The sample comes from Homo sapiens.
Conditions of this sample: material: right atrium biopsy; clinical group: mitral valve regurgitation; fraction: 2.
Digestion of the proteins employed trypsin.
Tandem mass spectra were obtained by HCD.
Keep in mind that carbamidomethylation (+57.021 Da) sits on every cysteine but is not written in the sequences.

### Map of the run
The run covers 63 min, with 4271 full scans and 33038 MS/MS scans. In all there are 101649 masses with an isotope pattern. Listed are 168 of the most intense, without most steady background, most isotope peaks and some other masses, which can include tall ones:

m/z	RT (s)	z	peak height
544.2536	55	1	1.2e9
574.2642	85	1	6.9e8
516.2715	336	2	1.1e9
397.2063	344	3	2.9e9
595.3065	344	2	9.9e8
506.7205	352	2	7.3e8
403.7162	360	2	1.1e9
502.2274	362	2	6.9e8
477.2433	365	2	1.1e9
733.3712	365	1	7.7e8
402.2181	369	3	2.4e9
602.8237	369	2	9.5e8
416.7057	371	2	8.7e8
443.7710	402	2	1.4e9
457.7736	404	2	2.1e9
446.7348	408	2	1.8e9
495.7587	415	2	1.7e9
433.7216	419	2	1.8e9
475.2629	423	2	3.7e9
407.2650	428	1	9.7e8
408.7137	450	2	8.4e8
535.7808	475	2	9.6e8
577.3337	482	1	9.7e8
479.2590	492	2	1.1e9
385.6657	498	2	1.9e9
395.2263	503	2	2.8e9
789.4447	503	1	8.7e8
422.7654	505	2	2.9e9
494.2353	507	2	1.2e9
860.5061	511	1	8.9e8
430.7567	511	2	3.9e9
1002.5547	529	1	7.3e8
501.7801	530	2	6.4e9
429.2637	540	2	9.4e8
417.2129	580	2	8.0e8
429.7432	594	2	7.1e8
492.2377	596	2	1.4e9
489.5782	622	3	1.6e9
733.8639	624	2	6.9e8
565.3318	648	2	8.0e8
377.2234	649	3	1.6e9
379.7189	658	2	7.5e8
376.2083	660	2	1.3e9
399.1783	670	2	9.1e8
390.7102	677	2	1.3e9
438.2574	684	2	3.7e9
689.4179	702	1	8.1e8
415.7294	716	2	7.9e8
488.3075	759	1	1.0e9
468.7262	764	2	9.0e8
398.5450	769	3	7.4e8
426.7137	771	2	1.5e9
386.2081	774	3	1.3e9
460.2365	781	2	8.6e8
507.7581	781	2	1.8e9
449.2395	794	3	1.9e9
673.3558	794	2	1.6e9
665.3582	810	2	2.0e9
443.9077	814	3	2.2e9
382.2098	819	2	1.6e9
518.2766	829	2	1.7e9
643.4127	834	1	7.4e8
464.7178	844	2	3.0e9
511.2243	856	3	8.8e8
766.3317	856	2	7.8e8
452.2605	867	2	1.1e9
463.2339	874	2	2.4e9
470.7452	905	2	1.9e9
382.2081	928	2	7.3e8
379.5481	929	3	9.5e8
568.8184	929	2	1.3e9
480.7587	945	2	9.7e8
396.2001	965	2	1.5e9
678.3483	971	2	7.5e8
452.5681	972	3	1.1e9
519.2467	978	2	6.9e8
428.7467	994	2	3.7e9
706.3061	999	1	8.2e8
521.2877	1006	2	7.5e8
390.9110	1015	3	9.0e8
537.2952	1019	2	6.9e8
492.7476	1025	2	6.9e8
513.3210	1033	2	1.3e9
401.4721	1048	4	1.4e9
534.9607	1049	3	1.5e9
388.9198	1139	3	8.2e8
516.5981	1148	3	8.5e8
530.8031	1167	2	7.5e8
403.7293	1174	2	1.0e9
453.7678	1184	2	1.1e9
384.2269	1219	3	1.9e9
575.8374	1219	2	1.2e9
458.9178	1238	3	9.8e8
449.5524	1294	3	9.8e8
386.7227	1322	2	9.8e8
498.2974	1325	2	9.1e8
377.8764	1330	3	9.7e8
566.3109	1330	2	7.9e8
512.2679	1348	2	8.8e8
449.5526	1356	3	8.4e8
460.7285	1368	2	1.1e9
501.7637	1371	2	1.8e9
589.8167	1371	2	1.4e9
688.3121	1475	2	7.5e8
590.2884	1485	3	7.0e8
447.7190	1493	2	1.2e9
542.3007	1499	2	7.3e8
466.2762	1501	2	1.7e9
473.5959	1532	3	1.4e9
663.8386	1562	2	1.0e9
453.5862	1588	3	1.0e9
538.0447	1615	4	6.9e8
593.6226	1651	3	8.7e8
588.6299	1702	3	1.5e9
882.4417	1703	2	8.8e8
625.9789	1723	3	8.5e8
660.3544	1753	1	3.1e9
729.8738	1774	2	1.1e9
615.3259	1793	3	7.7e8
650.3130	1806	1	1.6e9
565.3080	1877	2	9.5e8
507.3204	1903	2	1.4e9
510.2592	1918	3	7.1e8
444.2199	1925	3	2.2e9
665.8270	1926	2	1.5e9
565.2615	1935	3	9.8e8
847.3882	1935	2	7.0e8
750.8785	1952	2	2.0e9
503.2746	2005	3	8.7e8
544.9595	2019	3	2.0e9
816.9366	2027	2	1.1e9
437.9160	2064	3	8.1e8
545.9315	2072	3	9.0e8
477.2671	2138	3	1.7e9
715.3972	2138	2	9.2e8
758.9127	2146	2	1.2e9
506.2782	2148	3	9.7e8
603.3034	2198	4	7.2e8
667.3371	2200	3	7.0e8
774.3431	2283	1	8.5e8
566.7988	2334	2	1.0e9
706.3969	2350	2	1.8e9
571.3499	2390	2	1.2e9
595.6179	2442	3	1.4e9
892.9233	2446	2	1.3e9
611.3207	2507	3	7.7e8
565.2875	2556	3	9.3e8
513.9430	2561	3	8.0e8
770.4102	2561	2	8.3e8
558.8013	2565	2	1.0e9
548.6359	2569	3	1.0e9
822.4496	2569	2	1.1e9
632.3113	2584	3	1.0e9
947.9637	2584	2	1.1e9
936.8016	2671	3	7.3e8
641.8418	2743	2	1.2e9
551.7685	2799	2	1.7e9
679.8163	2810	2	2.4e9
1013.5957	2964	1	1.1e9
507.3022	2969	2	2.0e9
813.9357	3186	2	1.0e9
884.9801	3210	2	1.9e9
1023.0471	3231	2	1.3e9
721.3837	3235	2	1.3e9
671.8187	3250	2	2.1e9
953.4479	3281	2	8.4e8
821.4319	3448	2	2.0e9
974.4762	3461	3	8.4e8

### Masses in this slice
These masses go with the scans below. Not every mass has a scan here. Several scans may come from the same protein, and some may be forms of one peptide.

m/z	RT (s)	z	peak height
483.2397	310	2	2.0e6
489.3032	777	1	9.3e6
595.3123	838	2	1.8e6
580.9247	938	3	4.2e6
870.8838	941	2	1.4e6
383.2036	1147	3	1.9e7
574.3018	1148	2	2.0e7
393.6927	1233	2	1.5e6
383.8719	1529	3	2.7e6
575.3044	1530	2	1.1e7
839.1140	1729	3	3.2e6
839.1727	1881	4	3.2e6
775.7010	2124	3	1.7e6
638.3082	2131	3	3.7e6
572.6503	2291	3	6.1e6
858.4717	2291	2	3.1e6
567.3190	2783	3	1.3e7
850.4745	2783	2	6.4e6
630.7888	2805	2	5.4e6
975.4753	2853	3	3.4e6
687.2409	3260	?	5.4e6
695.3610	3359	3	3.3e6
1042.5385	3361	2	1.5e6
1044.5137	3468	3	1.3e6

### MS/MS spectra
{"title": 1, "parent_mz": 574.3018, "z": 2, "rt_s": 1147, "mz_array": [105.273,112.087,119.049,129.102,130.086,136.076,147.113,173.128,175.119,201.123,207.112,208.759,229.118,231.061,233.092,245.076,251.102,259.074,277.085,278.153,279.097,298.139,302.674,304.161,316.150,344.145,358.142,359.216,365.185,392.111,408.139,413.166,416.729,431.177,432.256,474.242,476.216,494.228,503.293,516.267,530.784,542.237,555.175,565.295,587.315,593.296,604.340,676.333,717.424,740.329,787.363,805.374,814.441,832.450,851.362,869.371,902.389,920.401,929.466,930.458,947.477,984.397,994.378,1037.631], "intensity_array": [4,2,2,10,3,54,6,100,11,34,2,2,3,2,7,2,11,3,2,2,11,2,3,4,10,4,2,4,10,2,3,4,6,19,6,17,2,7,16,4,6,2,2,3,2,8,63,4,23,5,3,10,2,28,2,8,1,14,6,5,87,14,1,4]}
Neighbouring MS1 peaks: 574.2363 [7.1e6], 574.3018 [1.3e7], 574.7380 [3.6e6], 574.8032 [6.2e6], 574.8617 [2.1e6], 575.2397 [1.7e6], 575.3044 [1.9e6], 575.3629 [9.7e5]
Match: SLN[+0.9840]DITAKER
Match probability: 0.99
Peak identities: 175.12 y_1, 304.16 y_2, 432.26 y_3, 503.29 y_4, 604.34 y_5, 302.67 y_5++, 717.42 y_6, 359.22 y_6++, 832.45 y_7, 416.73 y_7++, 947.48 y_8, 474.24 y_8++, 530.78 y_9++, 201.12 b_2, 316.15 b_3, 431.18 b_4, 587.32 y_5-NH3, 814.44 y_7-H2O, 929.47 y_8-H2O, 930.46 y_8-NH3, 298.14 b_3-H2O, 413.17 b_4-H2O, 173.13 a_2, 565.30 precursor-H2O++, 229.12 internal LN[+0.9840], 231.06 internal N[+0.9840]D, 344.15 internal LN[+0.9840]D, 112.09 imm(R-NH3)

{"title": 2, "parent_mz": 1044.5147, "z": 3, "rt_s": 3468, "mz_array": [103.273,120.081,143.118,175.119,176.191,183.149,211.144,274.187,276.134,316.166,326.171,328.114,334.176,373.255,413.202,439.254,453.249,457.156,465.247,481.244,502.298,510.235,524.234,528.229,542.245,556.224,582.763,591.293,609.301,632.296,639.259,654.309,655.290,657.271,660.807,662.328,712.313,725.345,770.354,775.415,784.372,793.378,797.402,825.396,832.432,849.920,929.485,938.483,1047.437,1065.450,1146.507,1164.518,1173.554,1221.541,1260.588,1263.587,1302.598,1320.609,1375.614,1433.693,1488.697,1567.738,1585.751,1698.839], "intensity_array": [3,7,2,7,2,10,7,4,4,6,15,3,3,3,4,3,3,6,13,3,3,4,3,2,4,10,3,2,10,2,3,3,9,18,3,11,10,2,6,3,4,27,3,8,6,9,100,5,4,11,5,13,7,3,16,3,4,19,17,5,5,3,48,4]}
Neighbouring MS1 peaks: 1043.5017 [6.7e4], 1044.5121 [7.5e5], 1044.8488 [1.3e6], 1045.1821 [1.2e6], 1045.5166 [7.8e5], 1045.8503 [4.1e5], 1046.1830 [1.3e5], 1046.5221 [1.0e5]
Match: VSFFQPDDEVVGILPLDSEDPGLCEVVR
Match probability: 0.99
Peak identities: 175.12 y_1, 274.19 y_2, 373.26 y_3, 502.30 y_4, 662.33 y_5, 775.42 y_6, 832.43 y_7, 929.49 y_8, 465.25 y_8++, 1173.55 y_10, 1260.59 y_11, 1375.61 y_12, 1488.70 y_13, 1585.75 y_14, 793.38 y_14++, 1698.84 y_15, 849.92 y_15++, 334.18 b_3, 481.24 b_4, 609.30 b_5, 1065.45 b_9, 1164.52 b_10, 1263.59 b_11, 1320.61 b_12, 1433.69 b_13, 1567.74 y_14-H2O, 784.37 y_14-H2O++, 316.17 b_3-H2O, 591.29 b_5-H2O, 1047.44 b_9-H2O, 1146.51 b_10-H2O, 1302.60 b_12-H2O, 453.25 a_4, 183.15 internal LP-CO, 211.14 internal LP, 276.13 internal FQ, 326.17 internal PLD, 328.11 internal PDD, 413.20 internal PLDS, 439.25 internal LPLD, 457.16 internal PDDE, 510.24 internal SFFQ, 542.25 internal PLDSE, 556.22 internal PDDEV, 655.29 internal PDDEVV, 657.27 internal PLDSED, 120.08 imm(F)

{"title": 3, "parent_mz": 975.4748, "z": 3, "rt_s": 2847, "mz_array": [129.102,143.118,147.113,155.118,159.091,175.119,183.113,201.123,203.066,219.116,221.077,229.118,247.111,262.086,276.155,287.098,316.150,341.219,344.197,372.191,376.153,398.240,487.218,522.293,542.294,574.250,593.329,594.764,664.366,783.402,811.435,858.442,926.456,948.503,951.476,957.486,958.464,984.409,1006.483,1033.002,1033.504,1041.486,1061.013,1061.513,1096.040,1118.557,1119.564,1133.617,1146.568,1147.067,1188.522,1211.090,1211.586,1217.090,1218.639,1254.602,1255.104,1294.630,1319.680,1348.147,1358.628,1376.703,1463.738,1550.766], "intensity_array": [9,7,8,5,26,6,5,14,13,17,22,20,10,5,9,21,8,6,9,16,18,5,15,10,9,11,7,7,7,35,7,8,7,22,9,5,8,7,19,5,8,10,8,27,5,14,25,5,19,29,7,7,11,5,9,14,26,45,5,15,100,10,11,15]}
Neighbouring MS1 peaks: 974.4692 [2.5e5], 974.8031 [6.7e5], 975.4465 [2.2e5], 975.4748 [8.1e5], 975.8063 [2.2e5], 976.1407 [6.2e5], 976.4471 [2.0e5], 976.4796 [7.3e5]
Match: M[+15.9949]VEVQNQQFQINSNDGKPLFTVDEK
Match probability: 0.90
Peak identities: 147.11 y_1, 276.16 y_2, 948.50 y_8, 1133.62 y_10, 926.46 y_24+++, 247.11 b_2, 376.15 b_3, 129.10 y_1-H2O, 1096.04 y_19-NH3++, 1217.09 y_21-NH3++, 183.11 b_2-CH4SO, 219.12 a_2

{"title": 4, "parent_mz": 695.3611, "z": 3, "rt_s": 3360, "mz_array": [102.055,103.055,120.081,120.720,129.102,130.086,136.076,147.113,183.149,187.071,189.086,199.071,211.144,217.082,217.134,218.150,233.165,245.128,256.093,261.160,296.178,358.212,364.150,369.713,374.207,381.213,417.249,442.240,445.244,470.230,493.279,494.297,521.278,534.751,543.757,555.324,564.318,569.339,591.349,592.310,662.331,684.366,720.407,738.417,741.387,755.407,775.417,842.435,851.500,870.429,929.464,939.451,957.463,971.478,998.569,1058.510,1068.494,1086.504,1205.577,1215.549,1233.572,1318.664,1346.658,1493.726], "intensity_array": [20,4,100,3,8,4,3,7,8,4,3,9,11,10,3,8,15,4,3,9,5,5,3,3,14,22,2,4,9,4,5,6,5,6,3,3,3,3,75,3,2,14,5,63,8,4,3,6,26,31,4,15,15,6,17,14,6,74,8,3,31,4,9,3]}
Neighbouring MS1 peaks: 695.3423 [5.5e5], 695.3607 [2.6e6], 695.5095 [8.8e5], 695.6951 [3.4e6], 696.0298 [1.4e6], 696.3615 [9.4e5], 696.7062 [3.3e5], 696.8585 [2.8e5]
Match: DGLRLEGESEFLFPLYAK
Match probability: 0.99
Peak identities: 147.11 y_1, 218.15 y_2, 381.21 y_3, 494.30 y_4, 591.35 y_5, 296.18 y_5++, 738.42 y_6, 369.71 y_6++, 851.50 y_7, 998.57 y_8, 442.24 b_4, 555.32 b_5, 684.37 b_6, 741.39 b_7, 870.43 b_8, 957.46 b_9, 1086.50 b_10, 543.76 b_10++, 1233.57 b_11, 1346.66 b_12, 1493.73 b_13, 129.10 y_1-H2O, 130.09 y_1-NH3, 939.45 b_9-H2O, 470.23 b_9-H2O++, 1068.49 b_10-H2O, 534.75 b_10-H2O++, 842.44 a_8, 929.46 a_9, 1058.51 a_10, 1205.58 a_11, 1318.66 a_12, 183.15 internal PL-CO, 187.07 internal EG, 189.09 internal ES-CO, 199.07 internal ES-H2O, 211.14 internal PL, 217.08 internal ES, 217.13 internal FP-CO, 233.17 internal FL-CO, 245.13 internal FP, 261.16 internal FL, 358.21 internal LFP, 364.15 internal SEF, 374.21 internal PLY, 445.24 internal PLYA, 521.28 internal FPLY, 102.06 imm(E), 120.08 imm(F), 136.08 imm(Y)

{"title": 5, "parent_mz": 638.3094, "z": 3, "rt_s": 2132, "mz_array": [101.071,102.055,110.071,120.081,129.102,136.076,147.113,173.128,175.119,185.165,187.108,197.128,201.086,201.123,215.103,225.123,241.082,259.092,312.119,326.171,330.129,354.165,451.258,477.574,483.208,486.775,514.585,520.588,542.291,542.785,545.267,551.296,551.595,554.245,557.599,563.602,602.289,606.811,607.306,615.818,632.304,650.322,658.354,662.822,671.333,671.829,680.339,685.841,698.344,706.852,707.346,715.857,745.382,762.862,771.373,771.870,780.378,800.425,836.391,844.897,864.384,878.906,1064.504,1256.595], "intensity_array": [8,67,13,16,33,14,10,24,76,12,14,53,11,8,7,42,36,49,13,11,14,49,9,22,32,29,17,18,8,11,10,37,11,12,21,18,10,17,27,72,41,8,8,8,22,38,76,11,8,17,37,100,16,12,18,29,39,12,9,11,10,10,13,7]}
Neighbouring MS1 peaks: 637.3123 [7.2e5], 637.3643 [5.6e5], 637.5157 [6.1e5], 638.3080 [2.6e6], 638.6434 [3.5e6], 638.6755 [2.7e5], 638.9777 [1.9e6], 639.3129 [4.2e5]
Match: [-17.0265]-QLEEAEEEASRAQAGRR
Match probability: 0.99
Peak identities: 175.12 y_1, 451.26 y_8++, 486.78 y_9++, 551.30 y_10++, 615.82 y_11++, 680.34 y_12++, 715.86 y_13++, 780.38 y_14++, 520.59 y_14+++, 844.90 y_15++, 563.60 y_15+++, 225.12 b_2, 354.17 b_3, 483.21 b_4, 554.25 b_5, 542.29 y_10-H2O++, 542.79 y_10-NH3++, 606.81 y_11-H2O++, 607.31 y_11-NH3++, 671.33 y_12-H2O++, 671.83 y_12-NH3++, 706.85 y_13-H2O++, 707.35 y_13-NH3++, 771.37 y_14-H2O++, 771.87 y_14-NH3++, 836.39 y_15-NH3++, 197.13 a_2, 326.17 a_3, 632.30 precursor-H2O+++, 201.09 internal EA, 241.08 internal EE-H2O, 259.09 internal EE, 312.12 internal EEA-H2O, 330.13 internal EEA, 101.07 imm(Q), 102.06 imm(E)

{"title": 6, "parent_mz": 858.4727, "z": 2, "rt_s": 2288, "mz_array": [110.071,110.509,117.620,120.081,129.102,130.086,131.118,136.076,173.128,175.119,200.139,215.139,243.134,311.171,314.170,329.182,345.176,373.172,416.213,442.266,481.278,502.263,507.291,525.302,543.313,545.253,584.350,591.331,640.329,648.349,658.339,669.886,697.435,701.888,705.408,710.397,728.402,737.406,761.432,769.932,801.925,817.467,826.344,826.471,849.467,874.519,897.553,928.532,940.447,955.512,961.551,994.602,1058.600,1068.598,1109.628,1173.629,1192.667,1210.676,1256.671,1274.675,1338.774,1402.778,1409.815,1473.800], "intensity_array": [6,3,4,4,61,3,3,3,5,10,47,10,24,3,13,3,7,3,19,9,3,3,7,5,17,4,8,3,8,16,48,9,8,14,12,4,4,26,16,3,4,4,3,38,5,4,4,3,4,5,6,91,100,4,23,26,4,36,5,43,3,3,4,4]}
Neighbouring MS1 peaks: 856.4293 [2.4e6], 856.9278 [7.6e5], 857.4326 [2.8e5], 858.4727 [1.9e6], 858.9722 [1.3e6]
Match: LEAKTDPSILGGM[+15.9949]IVR
Match probability: 0.99
Peak identities: 175.12 y_1, 591.33 y_5, 648.35 y_6, 761.43 y_7, 874.52 y_8, 961.55 y_9, 481.28 y_9++, 1058.60 y_10, 1173.63 y_11, 1274.68 y_12, 1402.78 y_13, 701.89 y_13++, 1473.80 y_14, 737.41 y_14++, 801.93 y_15++, 243.13 b_2, 314.17 b_3, 442.27 b_4, 543.31 b_5, 658.34 b_6, 955.51 b_9, 1068.60 b_10, 584.35 y_6-CH4SO, 697.44 y_7-CH4SO, 897.55 y_9-CH4SO, 994.60 y_10-CH4SO, 1109.63 y_11-CH4SO, 1210.68 y_12-CH4SO, 1256.67 y_12-H2O, 1338.77 y_13-CH4SO, 669.89 y_13-CH4SO++, 1409.82 y_14-CH4SO, 705.41 y_14-CH4SO++, 728.40 y_14-H2O++, 769.93 y_15-CH4SO++, 525.30 b_5-H2O, 640.33 b_6-H2O, 215.14 a_2, 826.47 precursor-CH4SO++, 849.47 precursor-H2O++, 200.14 internal AK, 311.17 internal EAK-H2O, 329.18 internal EAK, 345.18 internal KTD, 416.21 internal AKTD

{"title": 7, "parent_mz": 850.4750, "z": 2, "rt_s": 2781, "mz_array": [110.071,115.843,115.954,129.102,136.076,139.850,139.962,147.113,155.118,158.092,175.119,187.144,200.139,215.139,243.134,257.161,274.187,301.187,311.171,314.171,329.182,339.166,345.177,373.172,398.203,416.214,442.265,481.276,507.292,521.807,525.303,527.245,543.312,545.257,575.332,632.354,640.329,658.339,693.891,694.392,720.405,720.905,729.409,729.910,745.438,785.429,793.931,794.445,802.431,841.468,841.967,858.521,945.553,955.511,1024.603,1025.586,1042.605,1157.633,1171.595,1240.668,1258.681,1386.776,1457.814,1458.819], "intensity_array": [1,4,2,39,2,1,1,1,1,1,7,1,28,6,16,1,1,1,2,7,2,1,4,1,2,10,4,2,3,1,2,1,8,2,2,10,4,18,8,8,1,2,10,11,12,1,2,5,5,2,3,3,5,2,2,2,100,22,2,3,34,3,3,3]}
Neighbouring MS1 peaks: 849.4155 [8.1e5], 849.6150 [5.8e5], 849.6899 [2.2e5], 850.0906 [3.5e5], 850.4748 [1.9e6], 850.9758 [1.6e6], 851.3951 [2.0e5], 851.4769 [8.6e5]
Relative to scan 6, the neutral mass is about 16.00 Da lighter. Shared peaks include scan 6's b_2, b_3, b_4, b_5, b_6, b_9 and y_1. Moved by the same mass: scan 6's y_5 to 575.33, y_6 to 632.35, y_7 to 745.44, y_8 to 858.52, y_9 to 945.55.
Match: LEAKTDPSILGGMIVR
Match probability: 0.99
Peak identities: 175.12 y_1, 274.19 y_2, 575.33 y_5, 632.35 y_6, 745.44 y_7, 858.52 y_8, 945.55 y_9, 1042.61 y_10, 521.81 y_10++, 1157.63 y_11, 1258.68 y_12, 1386.78 y_13, 693.89 y_13++, 1457.81 y_14, 729.41 y_14++, 793.93 y_15++, 243.13 b_2, 314.17 b_3, 442.27 b_4, 543.31 b_5, 658.34 b_6, 955.51 b_9, 158.09 y_1-NH3, 257.16 y_2-NH3, 1024.60 y_10-H2O, 1025.59 y_10-NH3, 1240.67 y_12-H2O, 720.41 y_14-H2O++, 525.30 b_5-H2O, 640.33 b_6-H2O, 215.14 a_2, 841.47 precursor-H2O++, 841.97 precursor-NH3++, 200.14 internal AK, 301.19 internal AKT, 311.17 internal EAK-H2O, 329.18 internal EAK, 345.18 internal KTD, 416.21 internal AKTD, 694.39 y_13++ isotope, 720.91 y_14-H2O++ isotope, 729.91 y_14++ isotope, 1458.82 y_14 isotope

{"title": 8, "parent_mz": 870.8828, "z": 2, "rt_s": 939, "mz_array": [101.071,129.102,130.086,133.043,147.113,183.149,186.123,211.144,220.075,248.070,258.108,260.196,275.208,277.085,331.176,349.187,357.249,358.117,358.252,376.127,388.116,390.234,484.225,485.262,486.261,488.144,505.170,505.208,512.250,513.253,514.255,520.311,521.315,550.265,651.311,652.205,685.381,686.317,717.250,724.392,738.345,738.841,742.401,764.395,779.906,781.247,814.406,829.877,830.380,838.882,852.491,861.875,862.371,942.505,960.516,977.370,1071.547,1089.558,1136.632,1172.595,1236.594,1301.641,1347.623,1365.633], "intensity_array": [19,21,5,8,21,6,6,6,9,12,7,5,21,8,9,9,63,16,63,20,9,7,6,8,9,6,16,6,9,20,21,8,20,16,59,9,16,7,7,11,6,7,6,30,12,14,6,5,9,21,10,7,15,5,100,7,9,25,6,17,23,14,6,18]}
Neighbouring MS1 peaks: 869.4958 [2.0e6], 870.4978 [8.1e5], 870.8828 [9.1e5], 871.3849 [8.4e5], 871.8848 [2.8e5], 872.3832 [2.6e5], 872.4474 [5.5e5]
Match: CSQEM[+15.9949]EPVITCDKK
Match probability: 0.99
Peak identities: 147.11 y_1, 275.21 y_2, 390.23 y_3, 550.27 y_4, 651.31 y_5, 764.40 y_6, 960.52 y_8, 1089.56 y_9, 1236.59 y_10, 1365.63 y_11, 248.07 b_2, 376.13 b_3, 505.17 b_4, 652.21 b_5, 781.25 b_6, 977.37 b_8, 129.10 y_1-H2O, 130.09 y_1-NH3, 942.51 y_8-H2O, 1071.55 y_9-H2O, 1172.60 y_10-CH4SO, 1301.64 y_11-CH4SO, 1347.62 y_11-H2O, 738.35 y_12-H2O++, 738.84 y_12-NH3++, 358.12 b_3-H2O, 488.14 b_4-NH3, 717.25 b_6-CH4SO, 133.04 a_1, 220.08 a_2, 838.88 precursor-CH4SO++, 861.88 precursor-H2O++, 862.37 precursor-NH3++, 258.11 internal QE, 277.09 internal EM[+15.9949], 505.21 internal TCDK, 686.32 internal PVITCD, 101.07 imm(Q)

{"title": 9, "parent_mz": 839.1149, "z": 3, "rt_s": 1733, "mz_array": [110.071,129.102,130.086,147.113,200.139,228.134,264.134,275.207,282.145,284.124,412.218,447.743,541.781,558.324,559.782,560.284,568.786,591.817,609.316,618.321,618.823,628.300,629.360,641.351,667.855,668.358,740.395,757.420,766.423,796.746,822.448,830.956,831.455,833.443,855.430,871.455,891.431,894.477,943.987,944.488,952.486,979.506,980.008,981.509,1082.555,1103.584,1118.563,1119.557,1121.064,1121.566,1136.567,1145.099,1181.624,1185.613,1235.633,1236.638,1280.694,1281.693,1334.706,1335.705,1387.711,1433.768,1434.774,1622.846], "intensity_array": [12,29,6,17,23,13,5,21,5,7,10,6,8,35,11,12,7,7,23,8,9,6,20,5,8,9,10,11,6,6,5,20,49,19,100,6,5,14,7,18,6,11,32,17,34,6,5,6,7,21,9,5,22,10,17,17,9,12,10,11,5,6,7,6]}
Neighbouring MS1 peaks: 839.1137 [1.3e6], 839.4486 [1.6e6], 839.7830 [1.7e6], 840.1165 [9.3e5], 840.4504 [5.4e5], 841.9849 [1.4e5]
Match: NILDRQDPPSVVVTSHQAPGEKK
Match probability: 0.99
Peak identities: 147.11 y_1, 275.21 y_2, 558.32 y_5, 629.36 y_6, 757.42 y_7, 894.48 y_8, 447.74 y_8++, 981.51 y_9, 1082.56 y_10, 541.78 y_10++, 1181.62 y_11, 1280.69 y_12, 830.96 y_16++, 228.13 b_2, 855.43 b_7, 952.49 b_8, 1136.57 b_10, 568.79 b_10++, 1235.63 b_11, 618.32 b_11++, 1334.71 b_12, 667.86 b_12++, 1433.77 b_13, 943.99 b_17++, 979.51 b_18++, 1121.06 b_21++, 129.10 y_1-H2O, 130.09 y_1-NH3, 1118.56 b_10-H2O, 559.78 b_10-H2O++, 609.32 b_11-H2O++, 200.14 a_2, 833.44 precursor-NH3+++, 264.13 internal PPS-H2O, 282.15 internal PPS, 284.12 internal PGE, 412.22 internal PGEK, 110.07 imm(H), 560.28 b_10-H2O++ isotope, 618.82 b_11++ isotope, 668.36 b_12++ isotope, 1119.56 b_10-H2O isotope, 1236.64 b_11 isotope, 1281.69 y_12 isotope, 1335.71 b_12 isotope, 1434.77 b_13 isotope

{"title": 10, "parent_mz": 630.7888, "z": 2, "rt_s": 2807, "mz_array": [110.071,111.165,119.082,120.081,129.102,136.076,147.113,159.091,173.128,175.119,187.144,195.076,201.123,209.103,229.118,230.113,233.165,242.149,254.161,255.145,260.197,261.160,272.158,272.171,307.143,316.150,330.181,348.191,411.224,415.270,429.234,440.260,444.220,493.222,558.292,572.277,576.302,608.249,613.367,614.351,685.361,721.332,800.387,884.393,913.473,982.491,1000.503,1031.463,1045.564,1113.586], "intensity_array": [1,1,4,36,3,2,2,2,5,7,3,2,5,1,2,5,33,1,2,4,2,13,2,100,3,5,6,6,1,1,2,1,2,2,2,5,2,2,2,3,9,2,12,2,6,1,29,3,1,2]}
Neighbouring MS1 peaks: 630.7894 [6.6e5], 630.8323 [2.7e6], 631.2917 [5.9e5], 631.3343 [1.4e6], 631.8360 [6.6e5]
Match: TQFYIDWCK
Match probability: 0.99
Peak identities: 147.11 y_1, 307.14 y_2, 493.22 y_3, 608.25 y_4, 721.33 y_5, 884.39 y_6, 1031.46 y_7, 230.11 b_2, 129.10 y_1-H2O, 120.08 imm(F), 136.08 imm(Y), 159.09 imm(W)
Apparently also in the isolation window: FLSLDLQGDPR, 2+, precursor 630.83. Ions: 175.12 y_1, 261.16 b_2, 272.17 y_2, 348.19 b_3, 444.22 y_4, 572.28 y_5, 576.30 b_5, 685.36 y_6, 800.39 y_7, 913.47 y_8, 1000.50 y_9, 1113.59 y_10

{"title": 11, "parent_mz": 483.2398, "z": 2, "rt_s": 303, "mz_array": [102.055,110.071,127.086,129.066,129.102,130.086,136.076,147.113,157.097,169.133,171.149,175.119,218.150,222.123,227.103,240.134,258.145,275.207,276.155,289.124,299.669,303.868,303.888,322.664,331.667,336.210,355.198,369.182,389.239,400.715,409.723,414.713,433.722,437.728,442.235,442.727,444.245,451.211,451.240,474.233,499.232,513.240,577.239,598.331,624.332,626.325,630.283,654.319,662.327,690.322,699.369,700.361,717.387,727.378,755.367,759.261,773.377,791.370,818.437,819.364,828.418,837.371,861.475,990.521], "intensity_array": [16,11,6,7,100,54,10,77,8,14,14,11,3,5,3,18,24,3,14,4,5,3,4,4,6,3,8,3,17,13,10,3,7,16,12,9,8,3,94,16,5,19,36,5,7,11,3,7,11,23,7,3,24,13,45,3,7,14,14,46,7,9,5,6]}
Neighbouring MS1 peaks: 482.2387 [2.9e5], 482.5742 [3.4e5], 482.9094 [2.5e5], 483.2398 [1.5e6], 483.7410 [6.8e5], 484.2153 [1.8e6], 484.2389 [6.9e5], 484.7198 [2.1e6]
Match: M[+15.9949]TGRDIEK
Match probability: 0.99
Peak identities: 147.11 y_1, 276.16 y_2, 389.24 y_3, 717.39 y_6, 818.44 y_7, 409.72 y_7++, 577.24 b_5, 289.12 b_5++, 690.32 b_6, 819.36 b_7, 129.10 y_1-H2O, 130.09 y_1-NH3, 258.15 y_2-H2O, 700.36 y_6-NH3, 400.72 y_7-H2O++, 513.24 b_5-CH4SO, 626.33 b_6-CH4SO, 755.37 b_7-CH4SO, 662.33 a_6, 791.37 a_7, 451.24 precursor-CH4SO++, 474.23 precursor-H2O++, 102.06 imm(E)

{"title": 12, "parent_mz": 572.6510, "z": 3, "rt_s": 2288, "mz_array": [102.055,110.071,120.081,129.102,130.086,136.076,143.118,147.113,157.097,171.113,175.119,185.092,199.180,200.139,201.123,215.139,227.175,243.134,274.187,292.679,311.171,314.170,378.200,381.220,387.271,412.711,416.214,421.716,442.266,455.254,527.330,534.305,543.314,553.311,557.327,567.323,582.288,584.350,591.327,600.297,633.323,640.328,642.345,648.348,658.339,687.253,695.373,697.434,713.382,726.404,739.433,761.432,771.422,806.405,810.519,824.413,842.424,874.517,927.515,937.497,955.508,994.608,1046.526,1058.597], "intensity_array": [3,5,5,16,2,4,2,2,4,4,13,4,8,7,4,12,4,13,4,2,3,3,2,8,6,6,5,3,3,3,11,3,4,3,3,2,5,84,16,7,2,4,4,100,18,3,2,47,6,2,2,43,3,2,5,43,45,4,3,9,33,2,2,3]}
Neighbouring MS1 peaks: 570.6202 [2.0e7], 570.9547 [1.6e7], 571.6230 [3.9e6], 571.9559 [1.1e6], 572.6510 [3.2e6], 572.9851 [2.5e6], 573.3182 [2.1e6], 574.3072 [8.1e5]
Same neutral mass as scan 6, in a different charge state and at about the same time. Recurring here: that scan's b_6, b_9, y_1, y_5, y_6, y_7, y_8 and y_10.
Match: LEAKTDPSILGGM[+15.9949]IVR
Match probability: 0.99
Peak identities: 175.12 y_1, 274.19 y_2, 387.27 y_3, 534.31 y_4, 591.33 y_5, 648.35 y_6, 761.43 y_7, 381.22 y_7++, 874.52 y_8, 1058.60 y_10, 243.13 b_2, 314.17 b_3, 442.27 b_4, 543.31 b_5, 658.34 b_6, 378.20 b_7++, 842.42 b_8, 421.72 b_8++, 955.51 b_9, 527.33 y_5-CH4SO, 584.35 y_6-CH4SO, 697.43 y_7-CH4SO, 810.52 y_8-CH4SO, 994.61 y_10-CH4SO, 640.33 b_6-H2O, 824.41 b_8-H2O, 412.71 b_8-H2O++, 937.50 b_9-H2O, 215.14 a_2, 927.52 a_9, 143.12 internal LG-CO, 157.10 internal PS-CO, 171.11 internal LG, 185.09 internal PS, 199.18 internal IL-CO, 200.14 internal AK, 201.12 internal SI, 227.18 internal IL, 416.21 internal AKTD, 102.06 imm(E)

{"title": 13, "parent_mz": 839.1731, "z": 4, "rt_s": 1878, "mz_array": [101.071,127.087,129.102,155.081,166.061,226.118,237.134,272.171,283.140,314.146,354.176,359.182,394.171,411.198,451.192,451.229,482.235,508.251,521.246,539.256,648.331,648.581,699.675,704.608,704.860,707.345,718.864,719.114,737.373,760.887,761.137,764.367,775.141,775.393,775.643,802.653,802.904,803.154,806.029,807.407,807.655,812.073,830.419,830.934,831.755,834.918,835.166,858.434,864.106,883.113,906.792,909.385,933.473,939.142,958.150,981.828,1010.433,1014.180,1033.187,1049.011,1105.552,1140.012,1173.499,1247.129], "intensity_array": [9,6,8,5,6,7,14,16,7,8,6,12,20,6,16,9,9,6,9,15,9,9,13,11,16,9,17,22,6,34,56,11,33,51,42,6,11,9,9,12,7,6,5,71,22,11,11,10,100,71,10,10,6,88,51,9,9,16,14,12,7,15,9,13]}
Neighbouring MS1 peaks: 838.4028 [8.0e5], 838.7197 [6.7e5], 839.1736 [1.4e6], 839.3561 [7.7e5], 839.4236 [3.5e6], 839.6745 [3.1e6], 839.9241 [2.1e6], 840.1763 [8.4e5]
Match: GAQGPAGPAGPP[+15.9949]GLIGEQGISGPRGSGGAAGAP[+15.9949]GERGR
Match probability: 0.35
Peak identities: 1049.01 y_23++, 699.68 y_23+++, 1105.55 y_24++, 737.37 y_24+++, 1247.13 y_27++, 831.76 y_27+++, 864.11 y_28+++, 883.11 y_29+++, 906.79 y_30+++, 939.14 y_31+++, 958.15 y_32+++, 981.83 y_33+++, 1014.18 y_34+++, 1033.19 y_35+++, 775.14 y_35++++, 314.15 b_4, 411.20 b_5, 482.24 b_6, 539.26 b_7, 707.35 b_9, 764.37 b_10, 394.17 b_5-NH3, 521.25 b_7-H2O, 101.07 a_2, 834.92 precursor-NH3++++, 127.09 internal GP-CO, 155.08 internal GP, 226.12 internal GPA, 283.14 internal QGP, 354.18 internal AQGP, 451.23 internal PAGPAG, 775.39 y_35++++ isotope, 775.64 y_35++++ 2nd isotope, 835.17 precursor-NH3++++ isotope

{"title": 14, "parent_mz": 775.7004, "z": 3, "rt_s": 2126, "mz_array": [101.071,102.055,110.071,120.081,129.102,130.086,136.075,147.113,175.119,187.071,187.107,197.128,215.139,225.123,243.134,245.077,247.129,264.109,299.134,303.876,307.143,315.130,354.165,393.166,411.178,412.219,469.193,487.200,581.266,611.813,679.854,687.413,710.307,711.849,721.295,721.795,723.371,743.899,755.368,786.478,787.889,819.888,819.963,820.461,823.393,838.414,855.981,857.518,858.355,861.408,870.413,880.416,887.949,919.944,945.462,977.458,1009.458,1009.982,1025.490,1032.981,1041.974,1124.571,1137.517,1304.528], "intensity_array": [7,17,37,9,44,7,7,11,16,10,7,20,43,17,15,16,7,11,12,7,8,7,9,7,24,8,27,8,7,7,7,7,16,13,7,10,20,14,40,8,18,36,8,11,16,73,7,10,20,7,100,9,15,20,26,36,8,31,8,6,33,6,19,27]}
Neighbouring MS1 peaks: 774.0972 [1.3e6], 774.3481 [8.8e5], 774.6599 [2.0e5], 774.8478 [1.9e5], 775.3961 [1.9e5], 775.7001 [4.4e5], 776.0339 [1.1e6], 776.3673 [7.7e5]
Match: ELEDVTESAESM[+15.9949]NREVTTLR
Match probability: 0.90
Peak identities: 175.12 y_1, 611.81 y_10++, 711.85 y_12++, 755.37 y_13++, 819.89 y_14++, 870.41 y_15++, 919.94 y_16++, 977.46 y_17++, 1041.97 y_18++, 243.13 b_2, 487.20 b_4, 679.85 y_12-CH4SO++, 723.37 y_13-CH4SO++, 787.89 y_14-CH4SO++, 838.41 y_15-CH4SO++, 861.41 y_15-H2O++, 887.95 y_16-CH4SO++, 945.46 y_17-CH4SO++, 1009.98 y_18-CH4SO++, 1032.98 y_18-H2O++, 225.12 b_2-H2O, 354.17 b_3-H2O, 469.19 b_4-H2O, 102.06 a_1, 215.14 a_2, 245.08 internal ED

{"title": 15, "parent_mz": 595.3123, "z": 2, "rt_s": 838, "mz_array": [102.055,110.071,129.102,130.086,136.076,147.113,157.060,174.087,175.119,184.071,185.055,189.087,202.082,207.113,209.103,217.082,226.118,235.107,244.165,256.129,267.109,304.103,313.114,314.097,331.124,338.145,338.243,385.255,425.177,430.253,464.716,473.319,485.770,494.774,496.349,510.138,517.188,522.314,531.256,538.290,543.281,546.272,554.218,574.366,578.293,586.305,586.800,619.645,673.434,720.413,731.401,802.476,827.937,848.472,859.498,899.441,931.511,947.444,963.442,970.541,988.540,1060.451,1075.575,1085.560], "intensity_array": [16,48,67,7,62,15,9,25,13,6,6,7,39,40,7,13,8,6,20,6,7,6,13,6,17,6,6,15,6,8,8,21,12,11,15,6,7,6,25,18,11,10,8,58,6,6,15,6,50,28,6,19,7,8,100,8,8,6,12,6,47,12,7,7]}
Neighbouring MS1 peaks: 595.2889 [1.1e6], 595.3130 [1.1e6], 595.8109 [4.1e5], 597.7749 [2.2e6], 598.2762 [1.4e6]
Match: NSEGEVTGRLK
Match probability: 0.99
Peak identities: 147.11 y_1, 473.32 y_4, 574.37 y_5, 673.43 y_6, 802.48 y_7, 859.50 y_8, 430.25 y_8++, 988.54 y_9, 494.77 y_9++, 1075.58 y_10, 538.29 y_10++, 202.08 b_2, 331.12 b_3, 517.19 b_5, 129.10 y_1-H2O, 130.09 y_1-NH3, 485.77 y_9-H2O++, 184.07 b_2-H2O, 185.06 b_2-NH3, 313.11 b_3-H2O, 314.10 b_3-NH3, 174.09 a_2, 586.31 precursor-H2O++, 586.80 precursor-NH3++, 189.09 internal SE-CO, 217.08 internal SE, 102.06 imm(E)

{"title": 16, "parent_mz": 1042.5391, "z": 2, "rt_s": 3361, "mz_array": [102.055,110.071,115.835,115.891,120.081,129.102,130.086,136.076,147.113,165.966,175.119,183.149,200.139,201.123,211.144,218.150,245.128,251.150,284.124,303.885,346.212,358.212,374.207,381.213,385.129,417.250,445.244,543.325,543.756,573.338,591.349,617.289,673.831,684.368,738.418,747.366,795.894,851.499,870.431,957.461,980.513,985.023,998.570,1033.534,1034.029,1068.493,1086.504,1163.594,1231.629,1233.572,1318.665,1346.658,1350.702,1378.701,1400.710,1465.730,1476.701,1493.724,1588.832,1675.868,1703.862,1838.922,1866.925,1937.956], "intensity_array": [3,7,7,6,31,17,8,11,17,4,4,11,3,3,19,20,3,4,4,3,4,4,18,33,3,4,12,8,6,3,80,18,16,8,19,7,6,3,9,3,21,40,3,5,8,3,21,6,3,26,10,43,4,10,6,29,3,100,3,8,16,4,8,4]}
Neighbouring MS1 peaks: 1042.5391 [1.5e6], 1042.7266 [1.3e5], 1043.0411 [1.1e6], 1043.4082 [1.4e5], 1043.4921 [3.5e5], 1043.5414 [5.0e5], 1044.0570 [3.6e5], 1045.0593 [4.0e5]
Same neutral mass as scan 4, at another charge and at about the same time. Recurring here: scan 4's b_13, y_1, y_2, y_3, y_5, y_6, y_7 and y_8.
Match: DGLRLEGESEFLFPLYAK
Match probability: 0.99
Peak identities: 147.11 y_1, 218.15 y_2, 381.21 y_3, 591.35 y_5, 738.42 y_6, 851.50 y_7, 998.57 y_8, 1400.71 y_12, 985.02 y_17++, 684.37 b_6, 870.43 b_8, 957.46 b_9, 1086.50 b_10, 543.76 b_10++, 1233.57 b_11, 617.29 b_11++, 1346.66 b_12, 673.83 b_12++, 1493.72 b_13, 747.37 b_13++, 795.89 b_14++, 1703.86 b_15, 1866.93 b_16, 1937.96 b_17, 129.10 y_1-H2O, 130.09 y_1-NH3, 200.14 y_2-H2O, 201.12 y_2-NH3, 1068.49 b_10-H2O, 1476.70 b_13-NH3, 1318.67 a_12, 1465.73 a_13, 1675.87 a_15, 1838.92 a_16, 1033.53 precursor-H2O++, 1034.03 precursor-NH3++, 183.15 internal PL-CO, 211.14 internal PL, 245.13 internal FP, 358.21 internal LFP, 374.21 internal PLY, 445.24 internal PLYA, 102.06 imm(E), 120.08 imm(F), 136.08 imm(Y)

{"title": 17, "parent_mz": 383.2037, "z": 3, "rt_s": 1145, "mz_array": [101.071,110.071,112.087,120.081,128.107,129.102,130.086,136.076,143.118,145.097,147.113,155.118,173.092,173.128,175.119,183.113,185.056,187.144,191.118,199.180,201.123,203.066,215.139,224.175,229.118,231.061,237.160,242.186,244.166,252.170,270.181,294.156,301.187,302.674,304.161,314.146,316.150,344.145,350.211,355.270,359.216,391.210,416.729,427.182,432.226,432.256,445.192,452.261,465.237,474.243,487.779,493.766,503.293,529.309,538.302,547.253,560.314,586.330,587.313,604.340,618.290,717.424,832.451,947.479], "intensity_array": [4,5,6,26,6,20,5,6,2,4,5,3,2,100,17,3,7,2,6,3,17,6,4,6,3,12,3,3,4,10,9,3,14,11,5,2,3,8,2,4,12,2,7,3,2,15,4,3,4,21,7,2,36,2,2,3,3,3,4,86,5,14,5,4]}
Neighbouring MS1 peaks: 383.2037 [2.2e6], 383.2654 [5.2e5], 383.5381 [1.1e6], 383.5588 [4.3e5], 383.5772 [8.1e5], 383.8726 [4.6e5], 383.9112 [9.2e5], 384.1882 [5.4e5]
Same neutral mass as scan 1, at another charge and at about the same time. Recurring here: that scan's y_5, y_5++, y_6, y_6++, y_7, y_7++, y_8 and y_8++.
Match: SLN[+0.9840]DITAKER
Match probability: 0.99
Peak identities: 175.12 y_1, 304.16 y_2, 432.26 y_3, 503.29 y_4, 604.34 y_5, 302.67 y_5++, 717.42 y_6, 359.22 y_6++, 832.45 y_7, 416.73 y_7++, 947.48 y_8, 474.24 y_8++, 201.12 b_2, 316.15 b_3, 586.33 y_5-H2O, 587.31 y_5-NH3, 350.21 y_6-H2O++, 465.24 y_8-H2O++, 183.11 b_2-H2O, 173.13 a_2, 145.10 internal TA-CO, 173.09 internal TA, 187.14 internal IT-CO, 203.07 internal N[+0.9840]D-CO, 215.14 internal IT, 229.12 internal LN[+0.9840], 231.06 internal N[+0.9840]D, 301.19 internal TAK, 344.15 internal LN[+0.9840]D, 445.19 internal N[+0.9840]DIT, 112.09 imm(R-NH3)

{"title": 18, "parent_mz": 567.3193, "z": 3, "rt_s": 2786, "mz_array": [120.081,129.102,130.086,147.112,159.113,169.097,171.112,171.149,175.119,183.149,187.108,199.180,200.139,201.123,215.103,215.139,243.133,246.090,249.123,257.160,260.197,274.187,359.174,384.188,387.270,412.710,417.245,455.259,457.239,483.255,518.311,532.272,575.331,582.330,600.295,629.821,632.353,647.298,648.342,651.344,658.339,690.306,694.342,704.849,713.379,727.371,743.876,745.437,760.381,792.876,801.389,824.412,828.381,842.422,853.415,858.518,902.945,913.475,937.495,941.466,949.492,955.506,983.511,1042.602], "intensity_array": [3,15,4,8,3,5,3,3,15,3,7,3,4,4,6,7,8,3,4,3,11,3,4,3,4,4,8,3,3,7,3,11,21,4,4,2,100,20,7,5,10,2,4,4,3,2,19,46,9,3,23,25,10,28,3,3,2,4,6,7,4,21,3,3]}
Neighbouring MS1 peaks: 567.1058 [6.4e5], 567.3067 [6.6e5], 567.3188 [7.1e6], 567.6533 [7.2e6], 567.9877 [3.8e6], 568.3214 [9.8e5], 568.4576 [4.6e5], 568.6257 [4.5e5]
Same neutral mass as scan 7, at another charge and at about the same time. Recurring here: scan 7's b_9, y_1, y_2, y_5, y_6, y_7, y_8 and y_10.
Match: LEAKTDPSILGGMIVR
Match probability: 0.99
Peak identities: 175.12 y_1, 274.19 y_2, 387.27 y_3, 518.31 y_4, 575.33 y_5, 632.35 y_6, 745.44 y_7, 858.52 y_8, 1042.60 y_10, 243.13 b_2, 658.34 b_6, 842.42 b_8, 955.51 b_9, 257.16 y_2-NH3, 824.41 b_8-H2O, 412.71 b_8-H2O++, 937.50 b_9-H2O, 215.14 a_2, 171.11 internal LG, 200.14 internal AK, 201.12 internal SI, 246.09 internal GGM, 359.17 internal LGGM

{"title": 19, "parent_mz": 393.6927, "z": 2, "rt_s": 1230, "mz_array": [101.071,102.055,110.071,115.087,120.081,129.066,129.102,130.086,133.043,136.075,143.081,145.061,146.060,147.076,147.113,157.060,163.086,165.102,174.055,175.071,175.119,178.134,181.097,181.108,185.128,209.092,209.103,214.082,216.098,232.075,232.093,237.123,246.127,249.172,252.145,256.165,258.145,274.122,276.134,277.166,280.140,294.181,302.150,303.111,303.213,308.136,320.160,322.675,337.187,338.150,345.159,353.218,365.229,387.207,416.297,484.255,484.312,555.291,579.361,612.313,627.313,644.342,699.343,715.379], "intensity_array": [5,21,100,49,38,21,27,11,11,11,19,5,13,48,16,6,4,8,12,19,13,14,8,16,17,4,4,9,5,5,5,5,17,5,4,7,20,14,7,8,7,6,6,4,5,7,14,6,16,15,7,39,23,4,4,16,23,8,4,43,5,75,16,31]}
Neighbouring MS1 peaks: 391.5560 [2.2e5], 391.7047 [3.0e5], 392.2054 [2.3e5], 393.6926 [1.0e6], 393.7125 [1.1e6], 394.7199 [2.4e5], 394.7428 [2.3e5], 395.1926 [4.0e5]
Match: SSGAFW[+3.9949]K
Match probability: 0.90
Peak identities: 147.11 y_1, 337.19 y_2, 484.26 y_3, 555.29 y_4, 612.31 y_5, 699.34 y_6, 175.07 b_2, 232.09 b_3, 129.10 y_1-H2O, 130.09 y_1-NH3, 320.16 y_2-NH3, 157.06 b_2-H2O, 214.08 b_3-H2O, 147.08 a_2, 216.10 internal SGA, 276.13 internal GAF, 120.08 imm(F)

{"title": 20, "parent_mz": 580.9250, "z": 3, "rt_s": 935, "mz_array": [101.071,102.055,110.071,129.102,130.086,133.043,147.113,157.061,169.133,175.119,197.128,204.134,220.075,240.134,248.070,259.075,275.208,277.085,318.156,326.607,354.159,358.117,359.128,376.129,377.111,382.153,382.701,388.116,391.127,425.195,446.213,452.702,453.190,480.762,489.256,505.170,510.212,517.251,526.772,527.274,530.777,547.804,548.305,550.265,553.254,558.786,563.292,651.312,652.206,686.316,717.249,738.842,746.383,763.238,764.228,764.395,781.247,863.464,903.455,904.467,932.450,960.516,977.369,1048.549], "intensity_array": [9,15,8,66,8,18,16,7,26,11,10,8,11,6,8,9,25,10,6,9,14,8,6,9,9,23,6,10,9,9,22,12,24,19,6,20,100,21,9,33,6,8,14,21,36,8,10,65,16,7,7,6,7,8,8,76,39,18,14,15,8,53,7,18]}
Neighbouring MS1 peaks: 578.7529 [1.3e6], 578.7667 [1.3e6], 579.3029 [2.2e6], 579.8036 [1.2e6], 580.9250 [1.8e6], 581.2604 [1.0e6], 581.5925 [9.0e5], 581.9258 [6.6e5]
Same neutral mass as scan 8, in a different charge state and at about the same time. The peaks in common include scan 8's b_6, b_8, y_1, y_2, y_4, y_5, y_6 and y_8.
Match: CSQEM[+15.9949]EPVITCDKK
Match probability: 0.99
Peak identities: 147.11 y_1, 275.21 y_2, 550.27 y_4, 651.31 y_5, 764.40 y_6, 382.70 y_6++, 863.46 y_7, 960.52 y_8, 480.76 y_8++, 248.07 b_2, 376.13 b_3, 505.17 b_4, 652.21 b_5, 781.25 b_6, 977.37 b_8, 129.10 y_1-H2O, 130.09 y_1-NH3, 746.38 y_6-H2O, 738.84 y_12-NH3++, 358.12 b_3-H2O, 717.25 b_6-CH4SO, 763.24 b_6-H2O, 764.23 b_6-NH3, 133.04 a_1, 220.08 a_2, 169.13 internal PV-CO, 197.13 internal PV, 259.08 internal EM[+15.9949]-H2O, 277.09 internal EM[+15.9949], 377.11 internal TCD, 686.32 internal PVITCD, 101.07 imm(Q), 102.06 imm(E)

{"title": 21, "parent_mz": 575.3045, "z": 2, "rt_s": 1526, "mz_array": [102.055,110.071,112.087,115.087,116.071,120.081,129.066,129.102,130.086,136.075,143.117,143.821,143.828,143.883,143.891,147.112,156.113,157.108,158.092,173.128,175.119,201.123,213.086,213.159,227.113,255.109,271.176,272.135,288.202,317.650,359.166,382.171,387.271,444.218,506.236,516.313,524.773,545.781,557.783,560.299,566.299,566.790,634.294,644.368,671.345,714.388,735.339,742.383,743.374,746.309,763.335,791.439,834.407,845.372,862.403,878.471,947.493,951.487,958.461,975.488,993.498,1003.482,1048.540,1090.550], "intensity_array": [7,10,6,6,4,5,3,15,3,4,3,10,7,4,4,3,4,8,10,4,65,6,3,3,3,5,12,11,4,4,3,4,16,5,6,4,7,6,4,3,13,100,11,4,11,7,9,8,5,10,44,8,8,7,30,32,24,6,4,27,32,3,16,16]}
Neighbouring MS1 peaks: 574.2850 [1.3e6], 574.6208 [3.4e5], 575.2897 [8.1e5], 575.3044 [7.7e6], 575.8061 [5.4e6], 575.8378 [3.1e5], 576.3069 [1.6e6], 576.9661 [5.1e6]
Match: RDSFQEVLR
Match probability: 0.99
Peak identities: 175.12 y_1, 288.20 y_2, 387.27 y_3, 516.31 y_4, 644.37 y_5, 791.44 y_6, 878.47 y_7, 993.50 y_8, 272.14 b_2, 359.17 b_3, 506.24 b_4, 634.29 b_5, 317.65 b_5++, 763.34 b_6, 382.17 b_6++, 862.40 b_7, 975.49 b_8, 157.11 y_1-H2O, 158.09 y_1-NH3, 271.18 y_2-NH3, 255.11 b_2-NH3, 746.31 b_6-NH3, 845.37 b_7-NH3, 958.46 b_8-NH3, 735.34 a_6, 834.41 a_7, 947.49 a_8, 566.30 precursor-H2O++, 566.79 precursor-NH3++, 213.16 internal VL, 102.06 imm(E), 112.09 imm(R-NH3), 120.08 imm(F)

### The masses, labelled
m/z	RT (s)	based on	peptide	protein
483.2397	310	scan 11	M[+15.9949]TGRDIEK	ANXA11
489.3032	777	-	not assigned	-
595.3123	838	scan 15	NSEGEVTGRLK	SGCG
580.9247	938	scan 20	CSQEM[+15.9949]EPVITCDKK	SGCE
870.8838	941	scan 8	CSQEM[+15.9949]EPVITCDKK	SGCE
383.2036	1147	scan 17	SLN[+0.9840]DITAKER	ATP5PO
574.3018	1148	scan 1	SLN[+0.9840]DITAKER	ATP5PO
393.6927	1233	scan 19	SSGAFW[+3.9949]K	AZGP1
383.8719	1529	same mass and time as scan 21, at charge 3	RDSFQEVLR	COL6A3
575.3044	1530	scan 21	RDSFQEVLR	COL6A3
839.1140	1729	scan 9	NILDRQDPPSVVVTSHQAPGEKK	AZGP1
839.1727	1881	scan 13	GAQGPAGPAGPP[+15.9949]GLIGEQGISGPRGSGGAAGAP[+15.9949]GERGR (only a guess)	COL6A3, if the peptide is right
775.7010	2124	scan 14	ELEDVTESAESM[+15.9949]NREVTTLR	MYH14
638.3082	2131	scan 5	[-17.0265]-QLEEAEEEASRAQAGRR	MYH14
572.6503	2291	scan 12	LEAKTDPSILGGM[+15.9949]IVR	ATP5PO
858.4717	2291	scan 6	LEAKTDPSILGGM[+15.9949]IVR	ATP5PO
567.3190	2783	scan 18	LEAKTDPSILGGMIVR	ATP5PO
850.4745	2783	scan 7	LEAKTDPSILGGMIVR	ATP5PO
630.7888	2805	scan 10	TQFYIDWCK	SGCE
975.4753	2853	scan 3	M[+15.9949]VEVQNQQFQINSNDGKPLFTVDEK	SGCG
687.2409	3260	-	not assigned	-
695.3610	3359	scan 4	DGLRLEGESEFLFPLYAK	SGCG
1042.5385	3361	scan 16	DGLRLEGESEFLFPLYAK	SGCG
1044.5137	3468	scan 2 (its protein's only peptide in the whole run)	VSFFQPDDEVVGILPLDSEDPGLCEVVR	CRYZL1 (rests on one peptide)

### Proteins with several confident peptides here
- Scans 1, 6, 7, 12, 17 and 18: 2 peptides of ATP synthase peripheral stalk subunit OSCP, mitochondrial (ATP5PO, P48047). These scans cover residues 91-100 and 173-188 of its 213 residues.
- Scans 3, 4, 15 and 16: 3 peptides of Gamma-sarcoglycan (SGCG, Q13326). These scans cover residues 76-93, 117-127 and 132-156 of its 291 residues.
- Scans 5 and 14: 2 peptides of Myosin-14 (MYH14, Q7Z406). These scans cover residues 1902-1918 and 1923-1942 of its 1995 residues.
- Scans 8, 10 and 20: 2 peptides of Epsilon-sarcoglycan (SGCE, O43556). These scans cover residues 248-261 and 264-272 of its 437 residues.
- Scans 9 and 19: 2 peptides of Zinc-alpha-2-glycoprotein (AZGP1, P25311). These scans cover residues 130-136 and 199-221 of its 298 residues.